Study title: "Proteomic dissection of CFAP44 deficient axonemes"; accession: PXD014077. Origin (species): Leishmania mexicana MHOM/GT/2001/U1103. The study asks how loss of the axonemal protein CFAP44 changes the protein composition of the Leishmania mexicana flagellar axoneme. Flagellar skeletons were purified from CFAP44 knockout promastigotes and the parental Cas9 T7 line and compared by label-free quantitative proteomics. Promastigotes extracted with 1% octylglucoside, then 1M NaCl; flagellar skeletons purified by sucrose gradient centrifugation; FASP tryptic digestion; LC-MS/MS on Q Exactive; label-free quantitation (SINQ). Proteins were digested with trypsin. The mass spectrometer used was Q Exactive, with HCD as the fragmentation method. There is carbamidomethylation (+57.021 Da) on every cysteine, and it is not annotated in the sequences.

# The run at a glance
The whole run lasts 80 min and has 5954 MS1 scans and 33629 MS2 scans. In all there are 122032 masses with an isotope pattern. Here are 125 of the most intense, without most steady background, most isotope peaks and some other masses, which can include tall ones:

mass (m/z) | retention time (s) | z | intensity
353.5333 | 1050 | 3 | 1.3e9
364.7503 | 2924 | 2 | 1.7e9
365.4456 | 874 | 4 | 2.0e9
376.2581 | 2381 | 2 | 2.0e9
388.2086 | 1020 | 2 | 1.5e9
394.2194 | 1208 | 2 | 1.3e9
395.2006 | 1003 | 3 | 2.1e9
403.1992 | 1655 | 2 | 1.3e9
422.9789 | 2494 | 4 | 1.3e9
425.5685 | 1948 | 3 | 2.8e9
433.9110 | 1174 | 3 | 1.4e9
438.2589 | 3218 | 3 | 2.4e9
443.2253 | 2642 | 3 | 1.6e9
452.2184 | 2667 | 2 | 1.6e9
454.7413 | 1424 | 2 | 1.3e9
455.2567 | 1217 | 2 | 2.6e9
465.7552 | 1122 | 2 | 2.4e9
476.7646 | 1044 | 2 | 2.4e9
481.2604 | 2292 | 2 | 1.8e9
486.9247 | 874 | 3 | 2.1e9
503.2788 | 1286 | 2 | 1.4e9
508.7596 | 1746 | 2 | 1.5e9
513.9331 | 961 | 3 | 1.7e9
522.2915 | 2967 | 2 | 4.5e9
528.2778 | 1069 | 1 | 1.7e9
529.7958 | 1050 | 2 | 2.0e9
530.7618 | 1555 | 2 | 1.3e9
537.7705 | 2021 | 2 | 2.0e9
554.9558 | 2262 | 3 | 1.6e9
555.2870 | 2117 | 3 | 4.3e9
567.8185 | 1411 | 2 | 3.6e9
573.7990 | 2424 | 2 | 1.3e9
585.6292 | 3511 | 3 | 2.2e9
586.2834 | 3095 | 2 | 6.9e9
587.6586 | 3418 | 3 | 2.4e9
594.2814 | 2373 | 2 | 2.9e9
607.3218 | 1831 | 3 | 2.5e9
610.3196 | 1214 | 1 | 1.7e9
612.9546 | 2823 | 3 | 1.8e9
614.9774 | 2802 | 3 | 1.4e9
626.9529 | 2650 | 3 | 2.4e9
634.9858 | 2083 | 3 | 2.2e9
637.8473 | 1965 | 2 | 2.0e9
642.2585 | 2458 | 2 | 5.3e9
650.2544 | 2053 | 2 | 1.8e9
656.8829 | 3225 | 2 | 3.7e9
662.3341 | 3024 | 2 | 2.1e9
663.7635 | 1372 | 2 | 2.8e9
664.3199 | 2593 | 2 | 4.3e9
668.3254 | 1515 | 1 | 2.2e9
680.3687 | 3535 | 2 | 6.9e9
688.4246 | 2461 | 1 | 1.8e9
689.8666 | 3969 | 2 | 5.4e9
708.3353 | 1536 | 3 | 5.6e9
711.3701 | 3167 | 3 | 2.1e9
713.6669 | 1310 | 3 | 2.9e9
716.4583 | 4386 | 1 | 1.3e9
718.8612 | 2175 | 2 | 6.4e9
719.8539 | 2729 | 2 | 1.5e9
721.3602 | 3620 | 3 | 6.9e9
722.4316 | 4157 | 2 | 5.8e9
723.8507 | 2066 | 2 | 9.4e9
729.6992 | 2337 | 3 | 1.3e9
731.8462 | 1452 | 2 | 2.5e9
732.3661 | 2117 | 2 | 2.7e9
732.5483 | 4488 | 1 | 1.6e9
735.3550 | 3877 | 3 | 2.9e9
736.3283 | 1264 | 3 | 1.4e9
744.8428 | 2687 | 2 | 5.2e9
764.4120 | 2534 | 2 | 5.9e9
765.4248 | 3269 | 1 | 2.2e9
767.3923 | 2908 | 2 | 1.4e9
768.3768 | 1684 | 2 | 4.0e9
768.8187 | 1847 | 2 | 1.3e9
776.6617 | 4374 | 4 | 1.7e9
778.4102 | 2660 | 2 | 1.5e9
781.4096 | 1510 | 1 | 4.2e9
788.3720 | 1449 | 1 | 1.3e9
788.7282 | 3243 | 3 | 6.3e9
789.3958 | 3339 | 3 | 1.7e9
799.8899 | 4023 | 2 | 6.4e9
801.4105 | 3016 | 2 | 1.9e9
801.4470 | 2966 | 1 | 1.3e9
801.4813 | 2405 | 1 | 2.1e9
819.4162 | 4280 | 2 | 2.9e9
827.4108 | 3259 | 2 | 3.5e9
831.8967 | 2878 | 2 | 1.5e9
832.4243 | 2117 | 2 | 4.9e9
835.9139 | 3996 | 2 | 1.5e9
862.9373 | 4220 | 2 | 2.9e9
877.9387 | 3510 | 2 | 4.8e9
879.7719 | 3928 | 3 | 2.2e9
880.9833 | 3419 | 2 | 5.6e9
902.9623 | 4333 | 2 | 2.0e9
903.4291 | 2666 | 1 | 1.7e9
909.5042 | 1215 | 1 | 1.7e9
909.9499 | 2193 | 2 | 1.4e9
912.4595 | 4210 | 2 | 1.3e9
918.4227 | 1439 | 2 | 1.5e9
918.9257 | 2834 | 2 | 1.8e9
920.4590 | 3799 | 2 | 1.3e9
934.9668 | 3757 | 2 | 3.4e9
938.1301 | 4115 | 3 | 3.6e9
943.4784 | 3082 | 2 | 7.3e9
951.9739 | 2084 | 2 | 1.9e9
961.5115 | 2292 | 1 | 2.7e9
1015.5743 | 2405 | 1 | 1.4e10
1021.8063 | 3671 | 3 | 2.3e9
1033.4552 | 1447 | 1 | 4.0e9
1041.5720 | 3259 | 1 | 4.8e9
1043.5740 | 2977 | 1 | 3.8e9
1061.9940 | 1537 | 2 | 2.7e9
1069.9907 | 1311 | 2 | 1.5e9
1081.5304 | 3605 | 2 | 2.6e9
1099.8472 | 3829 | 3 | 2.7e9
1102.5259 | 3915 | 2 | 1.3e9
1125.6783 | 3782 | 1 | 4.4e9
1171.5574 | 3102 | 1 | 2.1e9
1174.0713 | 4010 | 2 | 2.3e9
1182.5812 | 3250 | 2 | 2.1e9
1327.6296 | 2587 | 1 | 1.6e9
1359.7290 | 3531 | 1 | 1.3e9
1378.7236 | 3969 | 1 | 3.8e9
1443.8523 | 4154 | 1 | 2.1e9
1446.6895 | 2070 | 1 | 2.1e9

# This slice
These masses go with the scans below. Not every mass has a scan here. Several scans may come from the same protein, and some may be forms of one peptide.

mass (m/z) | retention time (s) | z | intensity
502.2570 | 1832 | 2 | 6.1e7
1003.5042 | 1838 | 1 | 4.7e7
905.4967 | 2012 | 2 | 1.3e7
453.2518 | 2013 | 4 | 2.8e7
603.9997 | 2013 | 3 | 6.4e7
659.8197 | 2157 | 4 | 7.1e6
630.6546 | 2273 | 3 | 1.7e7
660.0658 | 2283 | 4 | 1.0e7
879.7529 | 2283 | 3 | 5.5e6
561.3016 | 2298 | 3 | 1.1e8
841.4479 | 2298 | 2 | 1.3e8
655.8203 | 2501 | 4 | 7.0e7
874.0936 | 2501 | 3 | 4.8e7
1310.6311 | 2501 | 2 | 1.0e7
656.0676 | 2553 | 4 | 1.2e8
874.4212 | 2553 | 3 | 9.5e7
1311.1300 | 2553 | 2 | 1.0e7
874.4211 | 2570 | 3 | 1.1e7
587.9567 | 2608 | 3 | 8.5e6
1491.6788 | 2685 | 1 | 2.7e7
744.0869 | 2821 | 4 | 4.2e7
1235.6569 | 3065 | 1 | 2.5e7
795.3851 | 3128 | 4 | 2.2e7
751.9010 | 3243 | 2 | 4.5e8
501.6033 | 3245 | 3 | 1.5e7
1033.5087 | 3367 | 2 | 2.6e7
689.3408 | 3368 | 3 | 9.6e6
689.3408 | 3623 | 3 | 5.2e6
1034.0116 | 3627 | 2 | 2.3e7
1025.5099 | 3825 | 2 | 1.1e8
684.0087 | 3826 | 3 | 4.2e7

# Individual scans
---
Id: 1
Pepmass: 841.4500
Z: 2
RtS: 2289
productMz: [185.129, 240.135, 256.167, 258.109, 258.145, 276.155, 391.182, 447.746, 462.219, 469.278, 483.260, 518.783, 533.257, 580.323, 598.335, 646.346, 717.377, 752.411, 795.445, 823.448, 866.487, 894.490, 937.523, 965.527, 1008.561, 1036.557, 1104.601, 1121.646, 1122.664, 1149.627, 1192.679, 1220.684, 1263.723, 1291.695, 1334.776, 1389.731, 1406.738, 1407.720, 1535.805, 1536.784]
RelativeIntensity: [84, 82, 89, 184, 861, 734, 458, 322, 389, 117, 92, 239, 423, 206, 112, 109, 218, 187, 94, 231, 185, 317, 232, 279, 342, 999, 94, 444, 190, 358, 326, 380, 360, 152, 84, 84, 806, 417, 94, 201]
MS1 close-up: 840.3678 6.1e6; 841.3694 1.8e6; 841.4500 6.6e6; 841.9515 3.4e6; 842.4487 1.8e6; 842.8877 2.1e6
Identified fragments:
- b12, 1036.557
- y2-H2O, 258.145
- b16, 1406.738
- y2, 276.155
- y3, 391.182
- a13, 1121.646
- y5, 533.257
- y4, 462.219
- b14, 1220.684
- a15, 1263.723
- b13, 1149.627
- a12, 1008.561
- a14, 1192.679
- b10^2, 447.746
- b10, 894.490
- b11, 965.527
- b12^2, 518.783
- a11, 937.523
- b9, 823.448
- y7, 717.377
- b6-H2O, 580.323
- b8, 752.411
- a10, 866.487
- int AAD, 258.109
- b15, 1291.695
- b6, 598.335
- y6, 646.346
- a9, 795.445
- b17, 1535.805
- b11^2, 483.260
- int AAL, 256.167
- int AL, 185.129
- b16-NH3, 1389.731
Candidate: RPSGLSPGAAAALAADEK (confidence 99%)

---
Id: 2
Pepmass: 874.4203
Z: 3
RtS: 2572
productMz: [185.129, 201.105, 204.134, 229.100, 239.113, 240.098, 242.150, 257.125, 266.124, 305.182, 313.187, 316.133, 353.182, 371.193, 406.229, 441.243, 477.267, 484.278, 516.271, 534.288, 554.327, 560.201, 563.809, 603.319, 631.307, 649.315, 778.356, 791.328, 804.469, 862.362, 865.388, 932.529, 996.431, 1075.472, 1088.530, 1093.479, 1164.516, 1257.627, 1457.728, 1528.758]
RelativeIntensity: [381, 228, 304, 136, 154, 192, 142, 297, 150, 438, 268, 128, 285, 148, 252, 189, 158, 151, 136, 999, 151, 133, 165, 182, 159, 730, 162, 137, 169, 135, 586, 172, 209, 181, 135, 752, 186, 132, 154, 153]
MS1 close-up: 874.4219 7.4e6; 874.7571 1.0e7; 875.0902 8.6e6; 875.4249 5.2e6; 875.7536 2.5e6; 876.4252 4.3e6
Identified fragments:
- y6, 534.288
- y11, 1093.479
- y7, 649.315
- y9, 865.388
- y3, 305.182
- b2, 185.129
- y2, 204.134
- int QQ, 257.125
- b3, 313.187
- y4, 406.229
- int PM-CO, 201.105
- y10, 996.431
- b4, 441.243
- y12, 1164.516
- y11-H2O, 1075.472
- b8, 932.529
- b7, 804.469
- b10^2, 563.809
- y8, 778.356
- y7-H2O, 631.307
- y5, 477.267
- b13, 1457.728
- b14, 1528.758
- b5, 554.327
- int HQ, 266.124
- int LQ, 242.150
- int PM, 229.100
- y6-H2O, 516.271
- int PMSEN(deam), 560.201
- int PMS, 316.133
Candidate: ALQQLLHQHGMAEAPMSEN(deam)GATTGK (confidence 99%)

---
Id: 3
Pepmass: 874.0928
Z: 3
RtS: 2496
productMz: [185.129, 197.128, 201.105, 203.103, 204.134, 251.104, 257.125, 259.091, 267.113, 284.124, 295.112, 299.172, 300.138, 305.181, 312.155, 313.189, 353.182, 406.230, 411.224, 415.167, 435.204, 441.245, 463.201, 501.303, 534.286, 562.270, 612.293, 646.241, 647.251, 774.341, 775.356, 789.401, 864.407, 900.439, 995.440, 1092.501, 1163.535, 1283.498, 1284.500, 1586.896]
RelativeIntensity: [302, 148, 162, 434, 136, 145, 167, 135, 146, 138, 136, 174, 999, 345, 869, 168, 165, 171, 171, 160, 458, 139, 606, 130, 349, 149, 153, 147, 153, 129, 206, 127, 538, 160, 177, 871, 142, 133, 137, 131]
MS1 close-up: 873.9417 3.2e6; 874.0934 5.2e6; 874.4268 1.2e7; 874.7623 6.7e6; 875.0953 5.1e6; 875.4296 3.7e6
Relative to scan 2, this peptide measures about 0.98 Da lighter. Shared peaks include that scan's b2, b3, b4, y2, y3, y4 and y6. Shifted by that mass: scan 2's y9 to 864.407, y10 to 995.440, y11 to 1092.501, y12 to 1163.535.
Identified fragments:
- int APM, 300.138
- y11, 1092.501
- y9, 864.407
- y6, 534.286
- y3, 305.181
- b2, 185.129
- y10, 995.440
- y4, 406.230
- b3, 313.189
- y12, 1163.535
- b4, 441.245
- y2, 204.134
Candidate: ALQQLLHQHGMAEAPMSENGATTGK (confidence 90%)

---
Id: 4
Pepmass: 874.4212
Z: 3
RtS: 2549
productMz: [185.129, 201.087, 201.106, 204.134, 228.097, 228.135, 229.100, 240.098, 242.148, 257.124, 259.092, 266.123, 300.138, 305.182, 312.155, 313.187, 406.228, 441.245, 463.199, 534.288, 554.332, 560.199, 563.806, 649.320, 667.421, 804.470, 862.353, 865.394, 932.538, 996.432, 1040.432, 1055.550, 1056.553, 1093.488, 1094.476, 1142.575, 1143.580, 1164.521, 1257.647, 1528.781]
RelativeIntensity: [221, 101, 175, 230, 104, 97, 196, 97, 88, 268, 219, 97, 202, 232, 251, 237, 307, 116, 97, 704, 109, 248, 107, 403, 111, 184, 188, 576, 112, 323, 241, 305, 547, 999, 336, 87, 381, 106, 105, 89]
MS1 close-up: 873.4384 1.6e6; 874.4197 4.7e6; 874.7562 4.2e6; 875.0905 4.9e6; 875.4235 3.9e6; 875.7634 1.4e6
Same precursor as scan 2 and at about the same time. Shared peaks include that scan's y3, y4, y6, y7, y9, y10, y11 and y12.
Identified fragments:
- y11, 1093.488
- y6, 534.288
- y9, 865.394
- y7, 649.320
- y10, 996.432
- y4, 406.228
- int QQ, 257.124
- int PMSEN(deam), 560.199
- b3, 313.187
- y3, 305.182
- y2, 204.134
- b2, 185.129
- int APM, 300.138
- int PM, 229.100
- b7, 804.470
- int PM-CO, 201.106
- b4, 441.245
- b8, 932.538
- b6, 667.421
- b5, 554.332
- b10^2, 563.806
- y12, 1164.521
- b11, 1257.647
- int AE, 201.087
- int HQ, 266.123
- b14, 1528.781
- int LQ, 242.148
Candidate: ALQQLLHQHGMAEAPMSEN(deam)GATTGK (confidence 99%)

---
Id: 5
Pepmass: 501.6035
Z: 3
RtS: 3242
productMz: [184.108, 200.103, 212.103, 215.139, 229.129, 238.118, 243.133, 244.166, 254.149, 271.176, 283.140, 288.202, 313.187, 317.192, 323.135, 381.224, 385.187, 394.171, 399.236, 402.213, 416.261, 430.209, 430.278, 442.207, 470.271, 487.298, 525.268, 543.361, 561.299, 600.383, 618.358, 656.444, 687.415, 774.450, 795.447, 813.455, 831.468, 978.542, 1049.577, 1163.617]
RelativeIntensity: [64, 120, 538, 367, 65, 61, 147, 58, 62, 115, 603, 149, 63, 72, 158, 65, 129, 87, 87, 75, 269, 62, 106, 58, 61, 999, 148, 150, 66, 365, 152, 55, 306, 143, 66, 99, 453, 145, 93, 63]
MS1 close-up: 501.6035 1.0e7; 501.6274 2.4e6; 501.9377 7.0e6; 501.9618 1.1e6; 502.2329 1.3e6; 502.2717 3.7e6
Identified fragments:
- y4, 487.298
- int PNA, 283.140
- int PN, 212.103
- y8, 831.468
- a2, 215.139
- y5, 600.383
- y6, 687.415
- y3, 416.261
- y2, 288.202
- b5, 525.268
- b2, 243.133
- y9, 978.542
- y7, 774.450
- int AQ, 200.103
- y2-NH3, 271.176
- y8-H2O, 813.455
- y10, 1049.577
- y3-NH3, 399.236
- int PN-CO, 184.108
- int LAQ, 313.187
- y11, 1163.617
- int PNAF, 430.209
- y4-NH3, 470.271
Candidate: IEPNAFGSSLAQIR (confidence 99%)

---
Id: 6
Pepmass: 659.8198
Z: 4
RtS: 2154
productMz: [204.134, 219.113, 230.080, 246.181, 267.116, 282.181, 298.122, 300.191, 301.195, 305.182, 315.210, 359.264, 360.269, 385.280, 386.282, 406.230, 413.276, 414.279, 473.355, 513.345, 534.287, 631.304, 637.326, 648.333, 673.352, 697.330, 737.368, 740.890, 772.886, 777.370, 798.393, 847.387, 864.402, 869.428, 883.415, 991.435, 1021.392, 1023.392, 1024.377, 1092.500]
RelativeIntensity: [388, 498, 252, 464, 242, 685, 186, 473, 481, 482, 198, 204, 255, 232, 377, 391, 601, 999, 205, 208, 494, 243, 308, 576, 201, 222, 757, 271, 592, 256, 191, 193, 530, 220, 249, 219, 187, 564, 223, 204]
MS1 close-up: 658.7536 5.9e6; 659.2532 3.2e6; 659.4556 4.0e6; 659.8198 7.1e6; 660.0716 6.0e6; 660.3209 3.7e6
Compared with scan 3, this peptide measures about 15.99 Da heavier. Recurring here: scan 3's y2, y3, y4, y6, y9 and y11.
Identified fragments:
- b13^2, 737.368
- b14^2, 772.886
- y7, 648.333
- y9, 864.402
- y6, 534.287
- y3, 305.182
- y4, 406.230
- y2, 204.134
- b11^2, 637.326
- y8, 777.370
- y7-NH3, 631.304
- y11, 1092.500
- y9-NH3, 847.387
Candidate: ALQQLLHQHGM(ox)AEAPMSENGATTGK (confidence 90%)

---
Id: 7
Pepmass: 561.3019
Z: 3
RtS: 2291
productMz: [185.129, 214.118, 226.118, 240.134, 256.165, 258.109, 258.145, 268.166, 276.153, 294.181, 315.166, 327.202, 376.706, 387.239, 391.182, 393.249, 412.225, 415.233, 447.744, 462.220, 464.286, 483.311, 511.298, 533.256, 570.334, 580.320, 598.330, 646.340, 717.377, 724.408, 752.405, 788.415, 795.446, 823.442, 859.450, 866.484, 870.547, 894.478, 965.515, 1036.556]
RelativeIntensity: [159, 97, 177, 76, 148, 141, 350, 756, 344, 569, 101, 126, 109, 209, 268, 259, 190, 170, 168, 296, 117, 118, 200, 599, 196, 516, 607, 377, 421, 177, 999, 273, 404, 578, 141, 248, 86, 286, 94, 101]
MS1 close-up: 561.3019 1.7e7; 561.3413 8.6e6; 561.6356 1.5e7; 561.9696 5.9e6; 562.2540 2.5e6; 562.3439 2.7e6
Same neutral mass as scan 1, in a different charge state and at about the same time. Recurring here: that scan's b11, b12, y2, y3, y4, y5, y6 and y7.
Identified fragments:
- b8, 752.405
- b6, 598.330
- y5, 533.256
- b9, 823.442
- b6-H2O, 580.320
- y7, 717.377
- a9, 795.446
- y6, 646.340
- y2-H2O, 258.145
- y2, 276.153
- y4, 462.220
- b10, 894.478
- y8, 788.415
- y3, 391.182
- a10, 866.484
- b5, 511.298
- a6, 570.334
- b9^2, 412.225
- a8, 724.408
- int PGA, 226.118
- b10^2, 447.744
- int AL, 185.129
- int AAL, 256.165
- int AAD, 258.109
- y9, 859.450
- int AAAL, 327.202
- b8^2, 376.706
- b12, 1036.556
- int AAA, 214.118
- b11, 965.515
Candidate: RPSGLSPGAAAALAADEK (confidence 99%)

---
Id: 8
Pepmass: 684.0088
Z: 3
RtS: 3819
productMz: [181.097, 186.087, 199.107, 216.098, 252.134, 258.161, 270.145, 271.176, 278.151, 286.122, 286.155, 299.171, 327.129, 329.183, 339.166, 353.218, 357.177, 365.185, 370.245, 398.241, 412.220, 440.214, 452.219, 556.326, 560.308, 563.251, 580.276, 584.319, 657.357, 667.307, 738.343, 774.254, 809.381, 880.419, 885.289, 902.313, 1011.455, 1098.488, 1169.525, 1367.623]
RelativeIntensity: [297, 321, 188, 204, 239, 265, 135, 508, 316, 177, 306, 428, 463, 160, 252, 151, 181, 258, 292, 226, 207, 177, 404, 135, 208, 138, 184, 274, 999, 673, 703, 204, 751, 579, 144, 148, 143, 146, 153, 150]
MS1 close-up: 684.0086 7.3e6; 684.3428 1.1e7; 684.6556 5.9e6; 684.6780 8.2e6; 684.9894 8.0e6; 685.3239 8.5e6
Identified fragments:
- y8, 809.381
- y7, 738.343
- y6, 667.307
- y9, 880.419
- a4, 271.176
- b4, 299.171
- y4, 452.219
- b3, 186.087
- y2, 278.151
- int VW, 286.155
- int PT-H2O, 181.097
- a5, 370.245
- b6, 584.319
- int VW-CO, 258.161
- y3, 365.185
- int PTA-H2O, 252.134
- b5, 398.241
- int SQ, 216.098
- int PT, 199.107
- y5, 580.276
- int PTAS, 357.177
- y12, 1169.525
- y14, 1367.623
- y11, 1098.488
- y10, 1011.455
- y5-NH3, 563.251
- int PTA, 270.145
- a6, 556.326
Candidate: GAGLVWVPTASMAAASQSSMK (confidence 99%)

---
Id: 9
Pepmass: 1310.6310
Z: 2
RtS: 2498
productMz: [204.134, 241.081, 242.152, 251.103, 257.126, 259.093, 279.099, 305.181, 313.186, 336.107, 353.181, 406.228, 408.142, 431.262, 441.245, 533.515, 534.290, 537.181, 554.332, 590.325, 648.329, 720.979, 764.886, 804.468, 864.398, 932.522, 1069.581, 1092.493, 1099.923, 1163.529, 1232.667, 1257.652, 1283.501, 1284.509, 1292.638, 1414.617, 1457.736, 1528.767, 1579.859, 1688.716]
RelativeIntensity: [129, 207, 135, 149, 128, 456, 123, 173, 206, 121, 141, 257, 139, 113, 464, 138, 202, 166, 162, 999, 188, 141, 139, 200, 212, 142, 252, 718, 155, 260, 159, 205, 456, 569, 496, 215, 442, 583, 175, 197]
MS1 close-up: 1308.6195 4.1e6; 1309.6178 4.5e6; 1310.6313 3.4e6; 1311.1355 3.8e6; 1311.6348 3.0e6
Same neutral mass as scan 3, in a different charge state and at about the same time. Shared peaks include scan 3's b4, y2, y3, y4, y6, y9, y11 and y12.
Identified fragments:
- y11, 1092.493
- b14, 1528.767
- b4, 441.245
- b13, 1457.736
- y12, 1163.529
- y4, 406.228
- b9, 1069.581
- y9, 864.398
- b3, 313.186
- b11, 1257.652
- y6, 534.290
- b7, 804.468
- y17, 1688.716
- y7, 648.329
- y3, 305.181
- b5, 554.332
- b8, 932.522
- b14^2, 764.886
- int LQ, 242.152
- y2, 204.134
- int QQ, 257.126
Candidate: ALQQLLHQHGMAEAPMSENGATTGK (confidence 99%)

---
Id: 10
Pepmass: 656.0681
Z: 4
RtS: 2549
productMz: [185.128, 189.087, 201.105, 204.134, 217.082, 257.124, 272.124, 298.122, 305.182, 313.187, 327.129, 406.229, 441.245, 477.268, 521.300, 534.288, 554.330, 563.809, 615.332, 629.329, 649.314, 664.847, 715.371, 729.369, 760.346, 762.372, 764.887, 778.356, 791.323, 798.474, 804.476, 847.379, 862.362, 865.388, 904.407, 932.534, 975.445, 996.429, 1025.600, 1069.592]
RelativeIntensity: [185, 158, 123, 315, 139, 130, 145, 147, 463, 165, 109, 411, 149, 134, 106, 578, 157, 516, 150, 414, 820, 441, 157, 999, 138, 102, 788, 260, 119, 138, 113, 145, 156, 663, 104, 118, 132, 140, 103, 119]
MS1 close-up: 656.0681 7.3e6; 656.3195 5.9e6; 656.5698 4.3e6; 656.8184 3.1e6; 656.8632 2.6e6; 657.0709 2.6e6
The same neutral mass as scan 4, in a different charge state and at about the same time. Recurring here: that scan's b10^2, y2, y3, y4, y6, y7, y9 and y10.
Identified fragments:
- b13^2, 729.369
- y7, 649.314
- b14^2, 764.887
- y9, 865.388
- y6, 534.288
- b10^2, 563.809
- y3, 305.182
- b12^2, 664.847
- b11^2, 629.329
- y4, 406.229
- y2, 204.134
- y8, 778.356
- b2, 185.128
- b3, 313.187
- int SE-CO, 189.087
- b5, 554.330
- b4, 441.245
- int AEA, 272.124
- y9-H2O, 847.379
- y10, 996.429
- int SE, 217.082
- y8-H2O, 760.346
- y5, 477.268
- int QQ, 257.124
- b9, 1069.592
- b8, 932.534
- b7, 804.476
Candidate: ALQQLLHQHGMAEAPMSEN(deam)GATTGK (confidence 99%)

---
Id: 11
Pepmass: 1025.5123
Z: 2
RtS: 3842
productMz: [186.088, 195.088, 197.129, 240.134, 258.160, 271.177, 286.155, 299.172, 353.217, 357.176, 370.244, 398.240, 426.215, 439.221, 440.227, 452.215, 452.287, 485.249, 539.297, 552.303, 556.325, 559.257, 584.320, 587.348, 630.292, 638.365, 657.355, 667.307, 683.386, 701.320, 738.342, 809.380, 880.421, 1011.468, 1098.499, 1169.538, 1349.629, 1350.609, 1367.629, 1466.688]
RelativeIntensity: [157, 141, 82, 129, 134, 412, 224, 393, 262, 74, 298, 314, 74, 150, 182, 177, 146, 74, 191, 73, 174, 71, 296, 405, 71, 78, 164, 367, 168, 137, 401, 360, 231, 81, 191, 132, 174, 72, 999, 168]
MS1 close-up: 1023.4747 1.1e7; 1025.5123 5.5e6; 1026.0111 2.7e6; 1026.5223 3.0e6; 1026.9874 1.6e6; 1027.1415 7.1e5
Same neutral mass as scan 8, at another charge and at about the same time. Recurring here: that scan's y6, y7, y8, y9, y10, y11, y12 and y14.
Identified fragments:
- y14, 1367.629
- a4, 271.177
- y7, 738.342
- b4, 299.172
- y6, 667.307
- y8, 809.380
- b5, 398.240
- a5, 370.244
- b6, 584.320
- y9, 880.421
- int VW, 286.155
- y11, 1098.499
- y4, 452.215
- y14-H2O, 1349.629
- a6, 556.325
- y15, 1466.688
- b7, 683.386
- b3, 186.088
- int VW-CO, 258.160
- y12, 1169.538
- int VP, 197.129
- y10, 1011.468
- int PTAS, 357.176
- y14-NH3, 1350.609
- int PTASMA, 559.257
Candidate: GAGLVWVPTASMAAASQSSMK (confidence 99%)

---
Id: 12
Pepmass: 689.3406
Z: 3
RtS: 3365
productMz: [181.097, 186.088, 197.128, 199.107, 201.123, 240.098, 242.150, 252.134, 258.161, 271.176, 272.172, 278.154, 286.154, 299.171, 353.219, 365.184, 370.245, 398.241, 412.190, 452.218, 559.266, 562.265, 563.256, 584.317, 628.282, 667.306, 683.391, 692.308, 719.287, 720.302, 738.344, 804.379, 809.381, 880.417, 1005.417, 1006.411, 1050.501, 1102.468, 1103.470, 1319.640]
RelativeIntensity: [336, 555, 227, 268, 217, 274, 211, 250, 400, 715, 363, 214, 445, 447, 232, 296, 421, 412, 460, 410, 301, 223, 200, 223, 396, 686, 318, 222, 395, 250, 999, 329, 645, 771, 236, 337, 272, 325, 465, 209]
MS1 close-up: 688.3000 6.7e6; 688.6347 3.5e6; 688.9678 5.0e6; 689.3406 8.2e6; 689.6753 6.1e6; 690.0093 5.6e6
Against scan 11, this peptide measures about 15.99 Da heavier. Recurring here: that scan's b5, b6, b7, y4, y6, y7, y8 and y9.
Identified fragments:
- y7, 738.344
- y9, 880.417
- a4, 271.176
- y6, 667.306
- y8, 809.381
- b3, 186.088
- b4, 299.171
- int VW, 286.154
- a5, 370.245
- b5, 398.241
- y4, 452.218
- int VW-CO, 258.161
- int PT-H2O, 181.097
- b7, 683.391
- y3, 365.184
- int PT, 199.107
- int VP, 197.128
- b6, 584.317
- y5-H2O, 562.265
- y14^2, 692.308
- y2, 278.154
- int AGL, 242.150
Candidate: GAGLVWVPTASM(ox)AAASQSSMK (confidence 99%)

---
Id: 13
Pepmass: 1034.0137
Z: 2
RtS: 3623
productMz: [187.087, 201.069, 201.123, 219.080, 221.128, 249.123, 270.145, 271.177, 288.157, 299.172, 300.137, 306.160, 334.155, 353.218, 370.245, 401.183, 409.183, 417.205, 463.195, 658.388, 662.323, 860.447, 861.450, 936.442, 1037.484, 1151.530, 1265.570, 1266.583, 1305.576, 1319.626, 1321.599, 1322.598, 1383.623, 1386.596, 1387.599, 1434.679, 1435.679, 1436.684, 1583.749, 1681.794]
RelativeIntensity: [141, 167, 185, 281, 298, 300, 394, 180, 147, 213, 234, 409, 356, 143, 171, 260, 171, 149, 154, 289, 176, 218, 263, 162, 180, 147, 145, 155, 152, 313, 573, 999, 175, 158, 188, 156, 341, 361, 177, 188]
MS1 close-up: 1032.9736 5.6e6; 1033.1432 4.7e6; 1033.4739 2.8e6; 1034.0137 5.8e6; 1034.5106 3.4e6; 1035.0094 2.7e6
Identified fragments:
- y14-CH4SO, 1319.626
- b4, 299.172
- a4, 271.177
- y14, 1383.623
Candidate: GAGLVWVPTASM(ox)AAASQSSMK isolated at M+1 (confidence 35%) / GAGLVWVPTASMAAASQSSM(ox)K isolated at M+1 (confidence 15%) / DTTVTASGRPFSVDEVVMR (confidence 10%) / another sequence or form (confidence 40%)

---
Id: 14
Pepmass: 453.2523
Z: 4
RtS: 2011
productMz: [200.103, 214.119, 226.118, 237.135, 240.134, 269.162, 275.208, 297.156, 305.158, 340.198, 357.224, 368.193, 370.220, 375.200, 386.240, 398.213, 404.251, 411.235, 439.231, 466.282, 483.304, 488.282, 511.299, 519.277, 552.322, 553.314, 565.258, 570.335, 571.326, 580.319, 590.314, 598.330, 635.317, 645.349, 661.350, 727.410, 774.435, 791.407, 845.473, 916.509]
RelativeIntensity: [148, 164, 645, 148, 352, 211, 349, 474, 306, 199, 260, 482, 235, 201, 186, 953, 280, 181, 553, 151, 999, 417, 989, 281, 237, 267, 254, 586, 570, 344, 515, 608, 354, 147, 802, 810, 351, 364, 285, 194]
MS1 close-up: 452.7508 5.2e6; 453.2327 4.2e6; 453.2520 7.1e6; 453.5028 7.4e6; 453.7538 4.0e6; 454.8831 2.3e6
Against scan 1, this peptide measures about 128.09 Da heavier. Shared peaks include that scan's b6. Moved by the same mass: that scan's y2 to 404.251 (y3 here), y3 to 519.277 (y4 here), y4 to 590.314 (y5 here), y5 to 661.350 (y6 here), y6 to 774.435 (y7 here).
Identified fragments:
- a5, 483.304
- b5, 511.299
- b4, 398.213
- y6, 661.350
- int PGA, 226.118
- b6, 598.330
- a6, 570.335
- b10-NH3^2, 439.231
- y5, 590.314
- b8-NH3^2, 368.193
- int PGAA, 297.156
- y7, 774.435
- y2, 275.208
- b6-H2O, 580.319
- y8, 845.473
- y4, 519.277
- y3, 404.251
- a4, 370.220
- y9, 916.509
- y3-H2O, 386.240
- int AAA, 214.119
- int GAA, 200.103
- b2-NH3, 237.135
Candidate: RPSGLSPGAAAALAADEKK (confidence 99%)

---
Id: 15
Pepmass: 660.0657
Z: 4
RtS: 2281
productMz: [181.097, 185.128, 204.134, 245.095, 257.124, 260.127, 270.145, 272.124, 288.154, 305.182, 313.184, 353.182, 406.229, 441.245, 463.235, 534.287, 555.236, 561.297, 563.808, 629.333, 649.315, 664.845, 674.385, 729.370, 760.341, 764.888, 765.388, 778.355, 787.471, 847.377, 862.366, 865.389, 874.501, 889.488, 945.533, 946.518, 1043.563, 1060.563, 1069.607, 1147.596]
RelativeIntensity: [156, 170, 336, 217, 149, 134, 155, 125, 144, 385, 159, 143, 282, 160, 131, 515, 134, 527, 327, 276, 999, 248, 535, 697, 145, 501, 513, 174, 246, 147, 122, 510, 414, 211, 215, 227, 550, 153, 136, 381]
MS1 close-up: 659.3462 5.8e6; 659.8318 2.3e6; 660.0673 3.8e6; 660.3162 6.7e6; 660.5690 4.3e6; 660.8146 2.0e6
Compared with scan 6, this peptide measures about 0.98 Da heavier. Shared peaks include that scan's y2, y3, y4 and y6. Shifted by that mass: that scan's y7 to 649.315, y8 to 778.355, y9 to 865.389.
Identified fragments:
- y7, 649.315
- b13^2, 729.370
- y6, 534.287
- b14^2 iso1, 765.388
- y9, 865.389
- b14^2, 764.888
- y3, 305.182
- y2, 204.134
- b10^2, 563.808
- y4, 406.229
- b11^2, 629.333
- b12^2, 664.845
- int PM(ox), 245.095
- y8, 778.355
- b2, 185.128
- b4, 441.245
- b3, 313.184
- int QQ, 257.124
- y9-H2O, 847.377
- y8-H2O, 760.341
- y3-NH3, 288.154
- y11^2, 555.236
- int AEA, 272.124
Candidate: ALQQLLHQHGMAEAPM(ox)SEN(deam)GATTGK (confidence 99%)

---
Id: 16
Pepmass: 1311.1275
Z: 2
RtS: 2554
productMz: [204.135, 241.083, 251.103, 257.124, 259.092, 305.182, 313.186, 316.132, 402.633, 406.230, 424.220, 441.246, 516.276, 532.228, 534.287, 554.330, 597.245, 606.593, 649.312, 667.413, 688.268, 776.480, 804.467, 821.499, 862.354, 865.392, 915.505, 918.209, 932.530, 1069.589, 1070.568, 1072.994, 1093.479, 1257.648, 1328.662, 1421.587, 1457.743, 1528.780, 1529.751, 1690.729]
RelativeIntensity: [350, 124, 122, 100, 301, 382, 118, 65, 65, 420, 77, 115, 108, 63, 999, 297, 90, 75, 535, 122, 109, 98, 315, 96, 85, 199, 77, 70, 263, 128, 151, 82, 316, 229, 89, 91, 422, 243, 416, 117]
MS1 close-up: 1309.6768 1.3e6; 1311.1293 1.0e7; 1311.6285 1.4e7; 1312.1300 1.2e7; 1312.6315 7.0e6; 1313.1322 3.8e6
Same neutral mass as scan 4, at another charge and at about the same time. Shared peaks include that scan's b14, y2, y3, y4, y6, y7, y9 and y11.
Identified fragments:
- y6, 534.287
- y7, 649.312
- b13, 1457.743
- y4, 406.230
- y3, 305.182
- y2, 204.135
- y11, 1093.479
- b7, 804.467
- b5, 554.330
- b8, 932.530
- b14, 1528.780
- b11, 1257.648
- y9, 865.392
- b9, 1069.589
- b6, 667.413
- b3, 313.186
- b4, 441.246
- y6-H2O, 516.276
- int QQ, 257.124
- a7, 776.480
- b20^2, 1072.994
- b8-NH3, 915.505
- b4-NH3, 424.220
- int PMS, 316.132
Candidate: ALQQLLHQHGMAEAPMSEN(deam)GATTGK (confidence 99%)

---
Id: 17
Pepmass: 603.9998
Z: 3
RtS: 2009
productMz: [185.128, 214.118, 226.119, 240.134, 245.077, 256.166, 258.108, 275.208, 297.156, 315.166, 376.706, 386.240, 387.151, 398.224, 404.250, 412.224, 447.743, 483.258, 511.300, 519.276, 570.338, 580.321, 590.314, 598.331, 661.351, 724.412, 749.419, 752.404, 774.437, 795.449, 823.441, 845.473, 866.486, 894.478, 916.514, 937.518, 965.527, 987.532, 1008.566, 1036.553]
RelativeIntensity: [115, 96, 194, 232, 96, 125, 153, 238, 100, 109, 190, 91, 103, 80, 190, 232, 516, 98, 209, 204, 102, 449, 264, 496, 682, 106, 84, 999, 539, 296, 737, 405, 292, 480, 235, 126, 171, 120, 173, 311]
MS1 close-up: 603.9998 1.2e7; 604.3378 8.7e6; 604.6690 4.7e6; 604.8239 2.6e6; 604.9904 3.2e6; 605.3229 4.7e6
The same neutral mass as scan 14, at another charge and at about the same time. Shared peaks include that scan's y2, y3, y4, y5, y6, y7, y8 and y9.
Identified fragments:
- b8, 752.404
- b9, 823.441
- y6, 661.351
- y7, 774.437
- b10^2, 447.743
- b6, 598.331
- b10, 894.478
- b6-H2O, 580.321
- y8, 845.473
- b12, 1036.553
- a9, 795.449
- a10, 866.486
- y5, 590.314
- y2, 275.208
- y9, 916.514
- b9^2, 412.224
- b5, 511.300
- y4, 519.276
- int PGA, 226.119
- b8^2, 376.706
- y3, 404.250
- int AAD, 258.108
- int AAL, 256.166
- int AL, 185.128
- a8, 724.412
- int AADE, 387.151
- a6, 570.338
- int PGAA, 297.156
- b11^2, 483.258
- int AAA, 214.118
- int DE, 245.077
- y3-H2O, 386.240
Candidate: RPSGLSPGAAAALAADEKK (confidence 99%)

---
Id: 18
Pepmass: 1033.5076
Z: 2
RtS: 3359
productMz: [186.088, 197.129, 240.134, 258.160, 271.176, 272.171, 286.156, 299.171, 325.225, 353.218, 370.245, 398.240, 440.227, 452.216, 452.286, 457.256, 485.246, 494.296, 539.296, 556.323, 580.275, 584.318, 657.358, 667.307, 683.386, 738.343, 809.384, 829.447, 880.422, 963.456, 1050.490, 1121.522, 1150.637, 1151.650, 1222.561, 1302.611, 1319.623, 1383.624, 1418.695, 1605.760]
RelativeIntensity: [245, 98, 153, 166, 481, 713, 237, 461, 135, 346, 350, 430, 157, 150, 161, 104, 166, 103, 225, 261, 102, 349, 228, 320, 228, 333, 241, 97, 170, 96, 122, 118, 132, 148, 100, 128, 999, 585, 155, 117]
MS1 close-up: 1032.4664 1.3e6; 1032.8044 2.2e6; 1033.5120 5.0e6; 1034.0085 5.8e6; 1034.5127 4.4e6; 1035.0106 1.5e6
Same neutral mass as scan 12, at another charge and at about the same time. Shared peaks include that scan's b5, b6, b7, y4, y6, y7, y8 and y9.
Identified fragments:
- y14-CH4SO, 1319.623
- y14, 1383.624
- a4, 271.176
- b4, 299.171
- b5, 398.240
- a5, 370.245
- b6, 584.318
- y7, 738.343
- y6, 667.307
- a6, 556.323
- b3, 186.088
- y8, 809.384
- b7, 683.386
- y9, 880.422
- y15-CH4SO, 1418.695
- y4, 452.216
- y11-CH4SO, 1050.490
- y12-CH4SO, 1121.522
- y5, 580.275
- y10-CH4SO, 963.456
Candidate: GAGLVWVPTASM(ox)AAASQSSMK (confidence 99%)

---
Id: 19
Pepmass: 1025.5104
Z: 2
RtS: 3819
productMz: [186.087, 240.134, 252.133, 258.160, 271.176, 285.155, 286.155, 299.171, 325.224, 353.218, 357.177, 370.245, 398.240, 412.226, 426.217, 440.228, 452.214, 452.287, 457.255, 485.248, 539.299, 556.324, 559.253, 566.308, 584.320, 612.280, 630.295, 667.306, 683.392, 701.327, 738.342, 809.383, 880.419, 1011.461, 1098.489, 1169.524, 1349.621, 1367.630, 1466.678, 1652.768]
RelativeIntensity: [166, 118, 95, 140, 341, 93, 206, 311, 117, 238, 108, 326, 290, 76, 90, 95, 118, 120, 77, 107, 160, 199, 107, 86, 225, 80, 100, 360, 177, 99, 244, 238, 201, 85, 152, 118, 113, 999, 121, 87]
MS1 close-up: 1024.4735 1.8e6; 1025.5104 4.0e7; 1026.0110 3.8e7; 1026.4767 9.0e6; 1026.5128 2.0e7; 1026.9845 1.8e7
The same neutral mass as scan 8, at another charge and at about the same time. The peaks in common include that scan's y6, y7, y8, y9, y10, y11, y12 and y14.
Identified fragments:
- y14, 1367.630
- y6, 667.306
- a4, 271.176
- a5, 370.245
- b4, 299.171
- b5, 398.240
- y7, 738.342
- y8, 809.383
- b6, 584.320
- int VW, 286.155
- y9, 880.419
- a6, 556.324
- b7, 683.392
- b3, 186.087
- y11, 1098.489
- int VW-CO, 258.160
- y15, 1466.678
- y12, 1169.524
- y4, 452.214
- y14-H2O, 1349.621
- int PTAS, 357.177
- int PTASMA, 559.253
- y16, 1652.768
- b6-H2O, 566.308
- y10, 1011.461
Candidate: GAGLVWVPTASMAAASQSSMK (confidence 99%)

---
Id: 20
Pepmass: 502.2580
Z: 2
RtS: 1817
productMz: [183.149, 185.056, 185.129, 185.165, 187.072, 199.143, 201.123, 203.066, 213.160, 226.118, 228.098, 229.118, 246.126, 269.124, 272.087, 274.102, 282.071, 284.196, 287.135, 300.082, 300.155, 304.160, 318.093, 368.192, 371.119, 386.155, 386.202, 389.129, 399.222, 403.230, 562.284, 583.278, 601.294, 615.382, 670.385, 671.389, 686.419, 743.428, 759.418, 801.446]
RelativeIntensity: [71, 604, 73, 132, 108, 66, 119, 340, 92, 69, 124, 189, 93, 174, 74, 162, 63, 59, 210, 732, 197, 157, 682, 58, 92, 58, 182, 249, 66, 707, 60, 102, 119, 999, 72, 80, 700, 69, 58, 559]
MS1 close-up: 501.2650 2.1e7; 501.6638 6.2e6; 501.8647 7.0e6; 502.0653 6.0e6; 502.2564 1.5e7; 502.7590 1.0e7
Identified fragments:
- y5, 615.382
- b3-H2O, 300.082
- y3, 403.230
- y6, 686.419
- b3, 318.093
- b2-H2O, 185.056
- y7, 801.446
- b2, 203.066
- b4, 389.129
- y2-NH3, 287.135
- int DAL, 300.155
- int VE, 229.118
- y3-NH3, 386.202
- int SDA, 274.102
- y2, 304.160
- int LV-CO, 185.165
- int VE-CO, 201.123
- int DA, 187.072
- b4-H2O, 371.119
- int LV, 213.160
- int AL, 185.129
- int VV, 199.143
- int DALV, 399.222
- int ALV, 284.196
Candidate: DSDALVVER (confidence 99%)

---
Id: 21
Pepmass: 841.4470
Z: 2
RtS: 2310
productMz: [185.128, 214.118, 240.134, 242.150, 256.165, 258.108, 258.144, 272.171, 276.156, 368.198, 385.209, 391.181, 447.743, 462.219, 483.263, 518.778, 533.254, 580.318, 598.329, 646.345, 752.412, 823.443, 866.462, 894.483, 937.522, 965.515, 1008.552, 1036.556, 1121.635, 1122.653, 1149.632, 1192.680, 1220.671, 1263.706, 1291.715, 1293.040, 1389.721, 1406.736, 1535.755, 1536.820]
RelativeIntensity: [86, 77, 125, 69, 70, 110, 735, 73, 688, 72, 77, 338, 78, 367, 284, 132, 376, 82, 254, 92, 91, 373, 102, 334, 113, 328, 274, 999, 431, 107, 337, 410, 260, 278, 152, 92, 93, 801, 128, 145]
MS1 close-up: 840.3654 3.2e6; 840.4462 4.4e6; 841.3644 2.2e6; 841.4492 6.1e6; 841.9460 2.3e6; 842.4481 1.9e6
The same neutral mass as scan 7, in a different charge state and at about the same time. Shared peaks include scan 7's b10^2, b11, b12, y2, y3, y4, y5 and y6.
Identified fragments:
- b12, 1036.556
- b16, 1406.736
- y2-H2O, 258.144
- y2, 276.156
- a13, 1121.635
- a14, 1192.680
- y5, 533.254
- b9, 823.443
- y4, 462.219
- y3, 391.181
- b13, 1149.632
- b10, 894.483
- b11, 965.515
- b11^2, 483.263
- a12, 1008.552
- b14, 1220.671
- b6, 598.329
- b15, 1291.715
- b12^2, 518.778
- b17, 1535.755
- a11, 937.522
- int AAD, 258.108
- b16-NH3, 1389.721
- y6, 646.345
- b8, 752.412
- int AL, 185.128
- b6-H2O, 580.318
- b10^2, 447.743
- int AAA, 214.118
- int AAL, 256.165
Candidate: RPSGLSPGAAAALAADEK (confidence 99%)

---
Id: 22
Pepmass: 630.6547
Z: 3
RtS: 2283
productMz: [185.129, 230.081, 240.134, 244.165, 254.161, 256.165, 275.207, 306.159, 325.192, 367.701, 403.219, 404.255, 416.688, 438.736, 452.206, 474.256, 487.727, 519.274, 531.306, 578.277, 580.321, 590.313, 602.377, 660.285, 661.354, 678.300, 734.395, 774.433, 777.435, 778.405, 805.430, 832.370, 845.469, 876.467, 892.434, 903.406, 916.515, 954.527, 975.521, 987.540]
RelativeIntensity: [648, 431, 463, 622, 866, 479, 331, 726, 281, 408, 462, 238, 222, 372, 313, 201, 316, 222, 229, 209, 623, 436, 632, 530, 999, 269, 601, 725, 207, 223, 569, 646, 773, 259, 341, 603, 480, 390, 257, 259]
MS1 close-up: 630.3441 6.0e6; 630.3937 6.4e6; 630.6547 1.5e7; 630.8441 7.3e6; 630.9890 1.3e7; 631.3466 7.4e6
Identified fragments:
- y6, 661.354
- b2, 254.161
- y8, 845.469
- y7, 774.433
- int AL, 185.129
- b8, 832.370
- b6-H3PO4, 580.321
- b9, 903.406
- b8-H3PO4, 734.395
- b9-H3PO4, 805.430
- b6-H2O, 660.285
- y9, 916.515
- int AAL, 256.165
- b9-H3PO4^2, 403.219
- y5, 590.313
- b8-H3PO4^2, 367.701
- b10-H3PO4^2, 438.736
- y2, 275.207
- b10^2, 487.727
- b9^2, 452.206
- b6, 678.300
- y10, 987.540
- b10-H3PO4, 876.467
- y3, 404.255
- y4, 519.274
- b8^2, 416.688
- b11-H3PO4^2, 474.256
Candidate: RPS(ph)GLSPGAAAALAADEKK (confidence 40%) / RPSGLS(ph)PGAAAALAADEKK (confidence 35%) / another sequence or form (confidence 25%)
Too few site-determining ions to place the modification firmly.

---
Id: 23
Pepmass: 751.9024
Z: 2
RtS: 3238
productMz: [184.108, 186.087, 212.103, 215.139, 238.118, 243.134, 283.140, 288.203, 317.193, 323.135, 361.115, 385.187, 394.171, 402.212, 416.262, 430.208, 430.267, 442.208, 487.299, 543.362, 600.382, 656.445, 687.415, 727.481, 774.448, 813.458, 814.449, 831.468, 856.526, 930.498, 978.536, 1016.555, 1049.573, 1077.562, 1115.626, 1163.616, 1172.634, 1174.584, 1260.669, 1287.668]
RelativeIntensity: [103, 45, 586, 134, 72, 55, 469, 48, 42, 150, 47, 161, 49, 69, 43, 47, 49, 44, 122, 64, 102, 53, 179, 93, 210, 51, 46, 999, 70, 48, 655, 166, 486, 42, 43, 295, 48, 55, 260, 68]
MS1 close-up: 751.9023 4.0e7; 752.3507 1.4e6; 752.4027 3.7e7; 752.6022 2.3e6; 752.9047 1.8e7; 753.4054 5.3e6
The same neutral mass as scan 5, in a different charge state and at about the same time. Recurring here: scan 5's y4, y5, y6, y7, y8, y9, y10 and y11.
Identified fragments:
- y8, 831.468
- y9, 978.536
- int PN, 212.103
- y10, 1049.573
- int PNA, 283.140
- y11, 1163.616
- y12, 1260.669
- y7, 774.448
- y6, 687.415
- a2, 215.139
- y4, 487.299
- int PN-CO, 184.108
- y5, 600.382
- b2, 243.134
- y8-H2O, 813.458
- y2, 288.203
- int PNAF, 430.208
- y8-NH3, 814.449
- int NA, 186.087
- y3, 416.262
Candidate: IEPNAFGSSLAQIR (confidence 99%)

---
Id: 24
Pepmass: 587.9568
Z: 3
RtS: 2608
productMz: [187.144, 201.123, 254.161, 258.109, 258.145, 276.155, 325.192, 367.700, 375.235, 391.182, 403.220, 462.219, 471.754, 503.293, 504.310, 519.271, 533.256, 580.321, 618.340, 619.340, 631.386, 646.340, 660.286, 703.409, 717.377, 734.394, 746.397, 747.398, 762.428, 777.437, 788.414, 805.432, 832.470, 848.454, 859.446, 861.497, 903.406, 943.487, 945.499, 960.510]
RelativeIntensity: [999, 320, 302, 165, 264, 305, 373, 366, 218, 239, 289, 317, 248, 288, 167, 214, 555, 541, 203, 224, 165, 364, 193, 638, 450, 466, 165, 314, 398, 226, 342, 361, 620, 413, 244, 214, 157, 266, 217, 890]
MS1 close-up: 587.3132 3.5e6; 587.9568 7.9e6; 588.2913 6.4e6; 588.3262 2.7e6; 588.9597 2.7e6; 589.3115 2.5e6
Relative to scan 1, this peptide measures about 79.96 Da heavier. Recurring here: scan 1's y2, y3, y4, y5, y6 and y7. Shifted by that mass: that scan's b9 to 903.406.
Identified fragments:
- y5, 533.256
- b6-H3PO4, 580.321
- b8-H3PO4, 734.394
- y7, 717.377
- b8-H3PO4^2, 367.700
- y6, 646.340
- b9-H3PO4, 805.432
- y8, 788.414
- y4, 462.219
- y2, 276.155
- b2, 254.161
- b9-H3PO4^2, 403.220
- y2-H2O, 258.145
- y9, 859.446
- y3, 391.182
- b6-H2O, 660.286
- int AAD, 258.109
- b9, 903.406
Candidate: RPSGLS(ph)PGAAAALAADEK (confidence 65%) / RPS(ph)GLSPGAAAALAADEK (confidence 20%) / another sequence or form (confidence 15%)
Too few site-determining ions to place the modification firmly.

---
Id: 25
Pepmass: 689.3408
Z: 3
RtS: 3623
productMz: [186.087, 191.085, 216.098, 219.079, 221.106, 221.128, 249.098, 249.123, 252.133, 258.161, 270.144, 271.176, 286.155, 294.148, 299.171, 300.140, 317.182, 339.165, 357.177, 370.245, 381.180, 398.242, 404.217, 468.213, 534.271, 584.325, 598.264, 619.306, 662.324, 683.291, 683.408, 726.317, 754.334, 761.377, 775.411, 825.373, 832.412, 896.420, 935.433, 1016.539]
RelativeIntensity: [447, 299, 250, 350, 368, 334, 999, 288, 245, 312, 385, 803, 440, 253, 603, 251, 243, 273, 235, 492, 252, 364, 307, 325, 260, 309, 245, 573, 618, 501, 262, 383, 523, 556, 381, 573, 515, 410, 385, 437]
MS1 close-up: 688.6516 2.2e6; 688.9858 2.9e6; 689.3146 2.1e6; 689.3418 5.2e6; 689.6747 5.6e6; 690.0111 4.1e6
The same neutral mass as scan 18, in a different charge state, but 4 min later. A modification may sit on another residue here, which would move the fragments between the two sites. Recurring here: that scan's b3, b4, b5 and b6.
Identified fragments:
- a4, 271.176
- b4, 299.171
- y6-CH4SO, 619.306
- y8, 825.373
- y8-CH4SO, 761.377
- y7, 754.334
- y9-CH4SO, 832.412
- y6, 683.291
- a5, 370.245
- b3, 186.087
- y9, 896.420
- int PTA, 270.144
- b5, 398.242
- y4, 468.213
- b6, 584.325
- y2, 294.148
- y3, 381.180
- int PTA-H2O, 252.133
- y3-CH4SO, 317.182
- int PTAS, 357.177
Candidate: GAGLVWVPTASMAAASQSSM(ox)K (confidence 99%)

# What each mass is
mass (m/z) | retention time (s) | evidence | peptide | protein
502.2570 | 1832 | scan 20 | DSDALVVER | Uncharacterized protein (E9B2F7)
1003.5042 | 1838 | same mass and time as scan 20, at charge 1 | DSDALVVER | Uncharacterized protein (E9B2F7)
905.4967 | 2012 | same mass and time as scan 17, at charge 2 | RPSGLSPGAAAALAADEKK | Uncharacterized protein (E9B2F7)
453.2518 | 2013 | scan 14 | RPSGLSPGAAAALAADEKK | Uncharacterized protein (E9B2F7)
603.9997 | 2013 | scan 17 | RPSGLSPGAAAALAADEKK | Uncharacterized protein (E9B2F7)
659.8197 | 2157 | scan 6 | ALQQLLHQHGM(ox)AEAPMSENGATTGK | Uncharacterized protein (E9B2F7)
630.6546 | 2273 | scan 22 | RPS(ph)GLSPGAAAALAADEKK (only a guess) | Uncharacterized protein (E9B2F7), if the peptide is right
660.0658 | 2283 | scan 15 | ALQQLLHQHGMAEAPM(ox)SEN(deam)GATTGK | Uncharacterized protein (E9B2F7)
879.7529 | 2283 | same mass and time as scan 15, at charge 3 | ALQQLLHQHGMAEAPM(ox)SEN(deam)GATTGK | Uncharacterized protein (E9B2F7)
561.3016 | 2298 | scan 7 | RPSGLSPGAAAALAADEK | Uncharacterized protein (E9B2F7)
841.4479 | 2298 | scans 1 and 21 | RPSGLSPGAAAALAADEK | Uncharacterized protein (E9B2F7)
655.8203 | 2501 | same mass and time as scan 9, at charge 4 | ALQQLLHQHGMAEAPMSENGATTGK | Uncharacterized protein (E9B2F7)
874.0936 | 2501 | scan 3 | ALQQLLHQHGMAEAPMSENGATTGK | Uncharacterized protein (E9B2F7)
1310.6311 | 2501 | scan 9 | ALQQLLHQHGMAEAPMSENGATTGK | Uncharacterized protein (E9B2F7)
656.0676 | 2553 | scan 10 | ALQQLLHQHGMAEAPMSEN(deam)GATTGK | Uncharacterized protein (E9B2F7)
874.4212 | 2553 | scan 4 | ALQQLLHQHGMAEAPMSEN(deam)GATTGK | Uncharacterized protein (E9B2F7)
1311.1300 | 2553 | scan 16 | ALQQLLHQHGMAEAPMSEN(deam)GATTGK | Uncharacterized protein (E9B2F7)
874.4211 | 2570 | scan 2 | ALQQLLHQHGMAEAPMSEN(deam)GATTGK | Uncharacterized protein (E9B2F7)
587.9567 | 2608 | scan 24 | RPSGLS(ph)PGAAAALAADEK (site uncertain) | Uncharacterized protein (E9B2F7)
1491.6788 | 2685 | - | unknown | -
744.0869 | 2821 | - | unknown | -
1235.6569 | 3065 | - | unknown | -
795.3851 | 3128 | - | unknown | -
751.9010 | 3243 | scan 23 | IEPNAFGSSLAQIR | Uncharacterized protein (E9B2F7)
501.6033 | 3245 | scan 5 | IEPNAFGSSLAQIR | Uncharacterized protein (E9B2F7)
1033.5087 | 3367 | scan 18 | GAGLVWVPTASM(ox)AAASQSSMK | Uncharacterized protein (E9B2F7)
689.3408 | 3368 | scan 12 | GAGLVWVPTASM(ox)AAASQSSMK | Uncharacterized protein (E9B2F7)
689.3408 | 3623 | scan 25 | GAGLVWVPTASMAAASQSSM(ox)K | Uncharacterized protein (E9B2F7)
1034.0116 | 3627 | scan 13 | GAGLVWVPTASM(ox)AAASQSSMK isolated at M+1 (only a guess) | Uncharacterized protein (E9B2F7), if the peptide is right
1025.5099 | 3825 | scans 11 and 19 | GAGLVWVPTASMAAASQSSMK | Uncharacterized protein (E9B2F7)
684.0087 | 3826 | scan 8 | GAGLVWVPTASMAAASQSSMK | Uncharacterized protein (E9B2F7)

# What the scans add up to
- Scans 1, 2, 3, 4, 5, 6, 7, 8, 9, 10, 11, 12, 14, 15, 16, 17, 18, 19, 20, 21, 23, 24 and 25: 6 peptides of Uncharacterized protein (LMXM_31_0360, E9B2F7). These scans cover residues 251-275, 280-293, 301-330 and 341-359 of its 366 residues. Scans 13 and 22 may belong here too.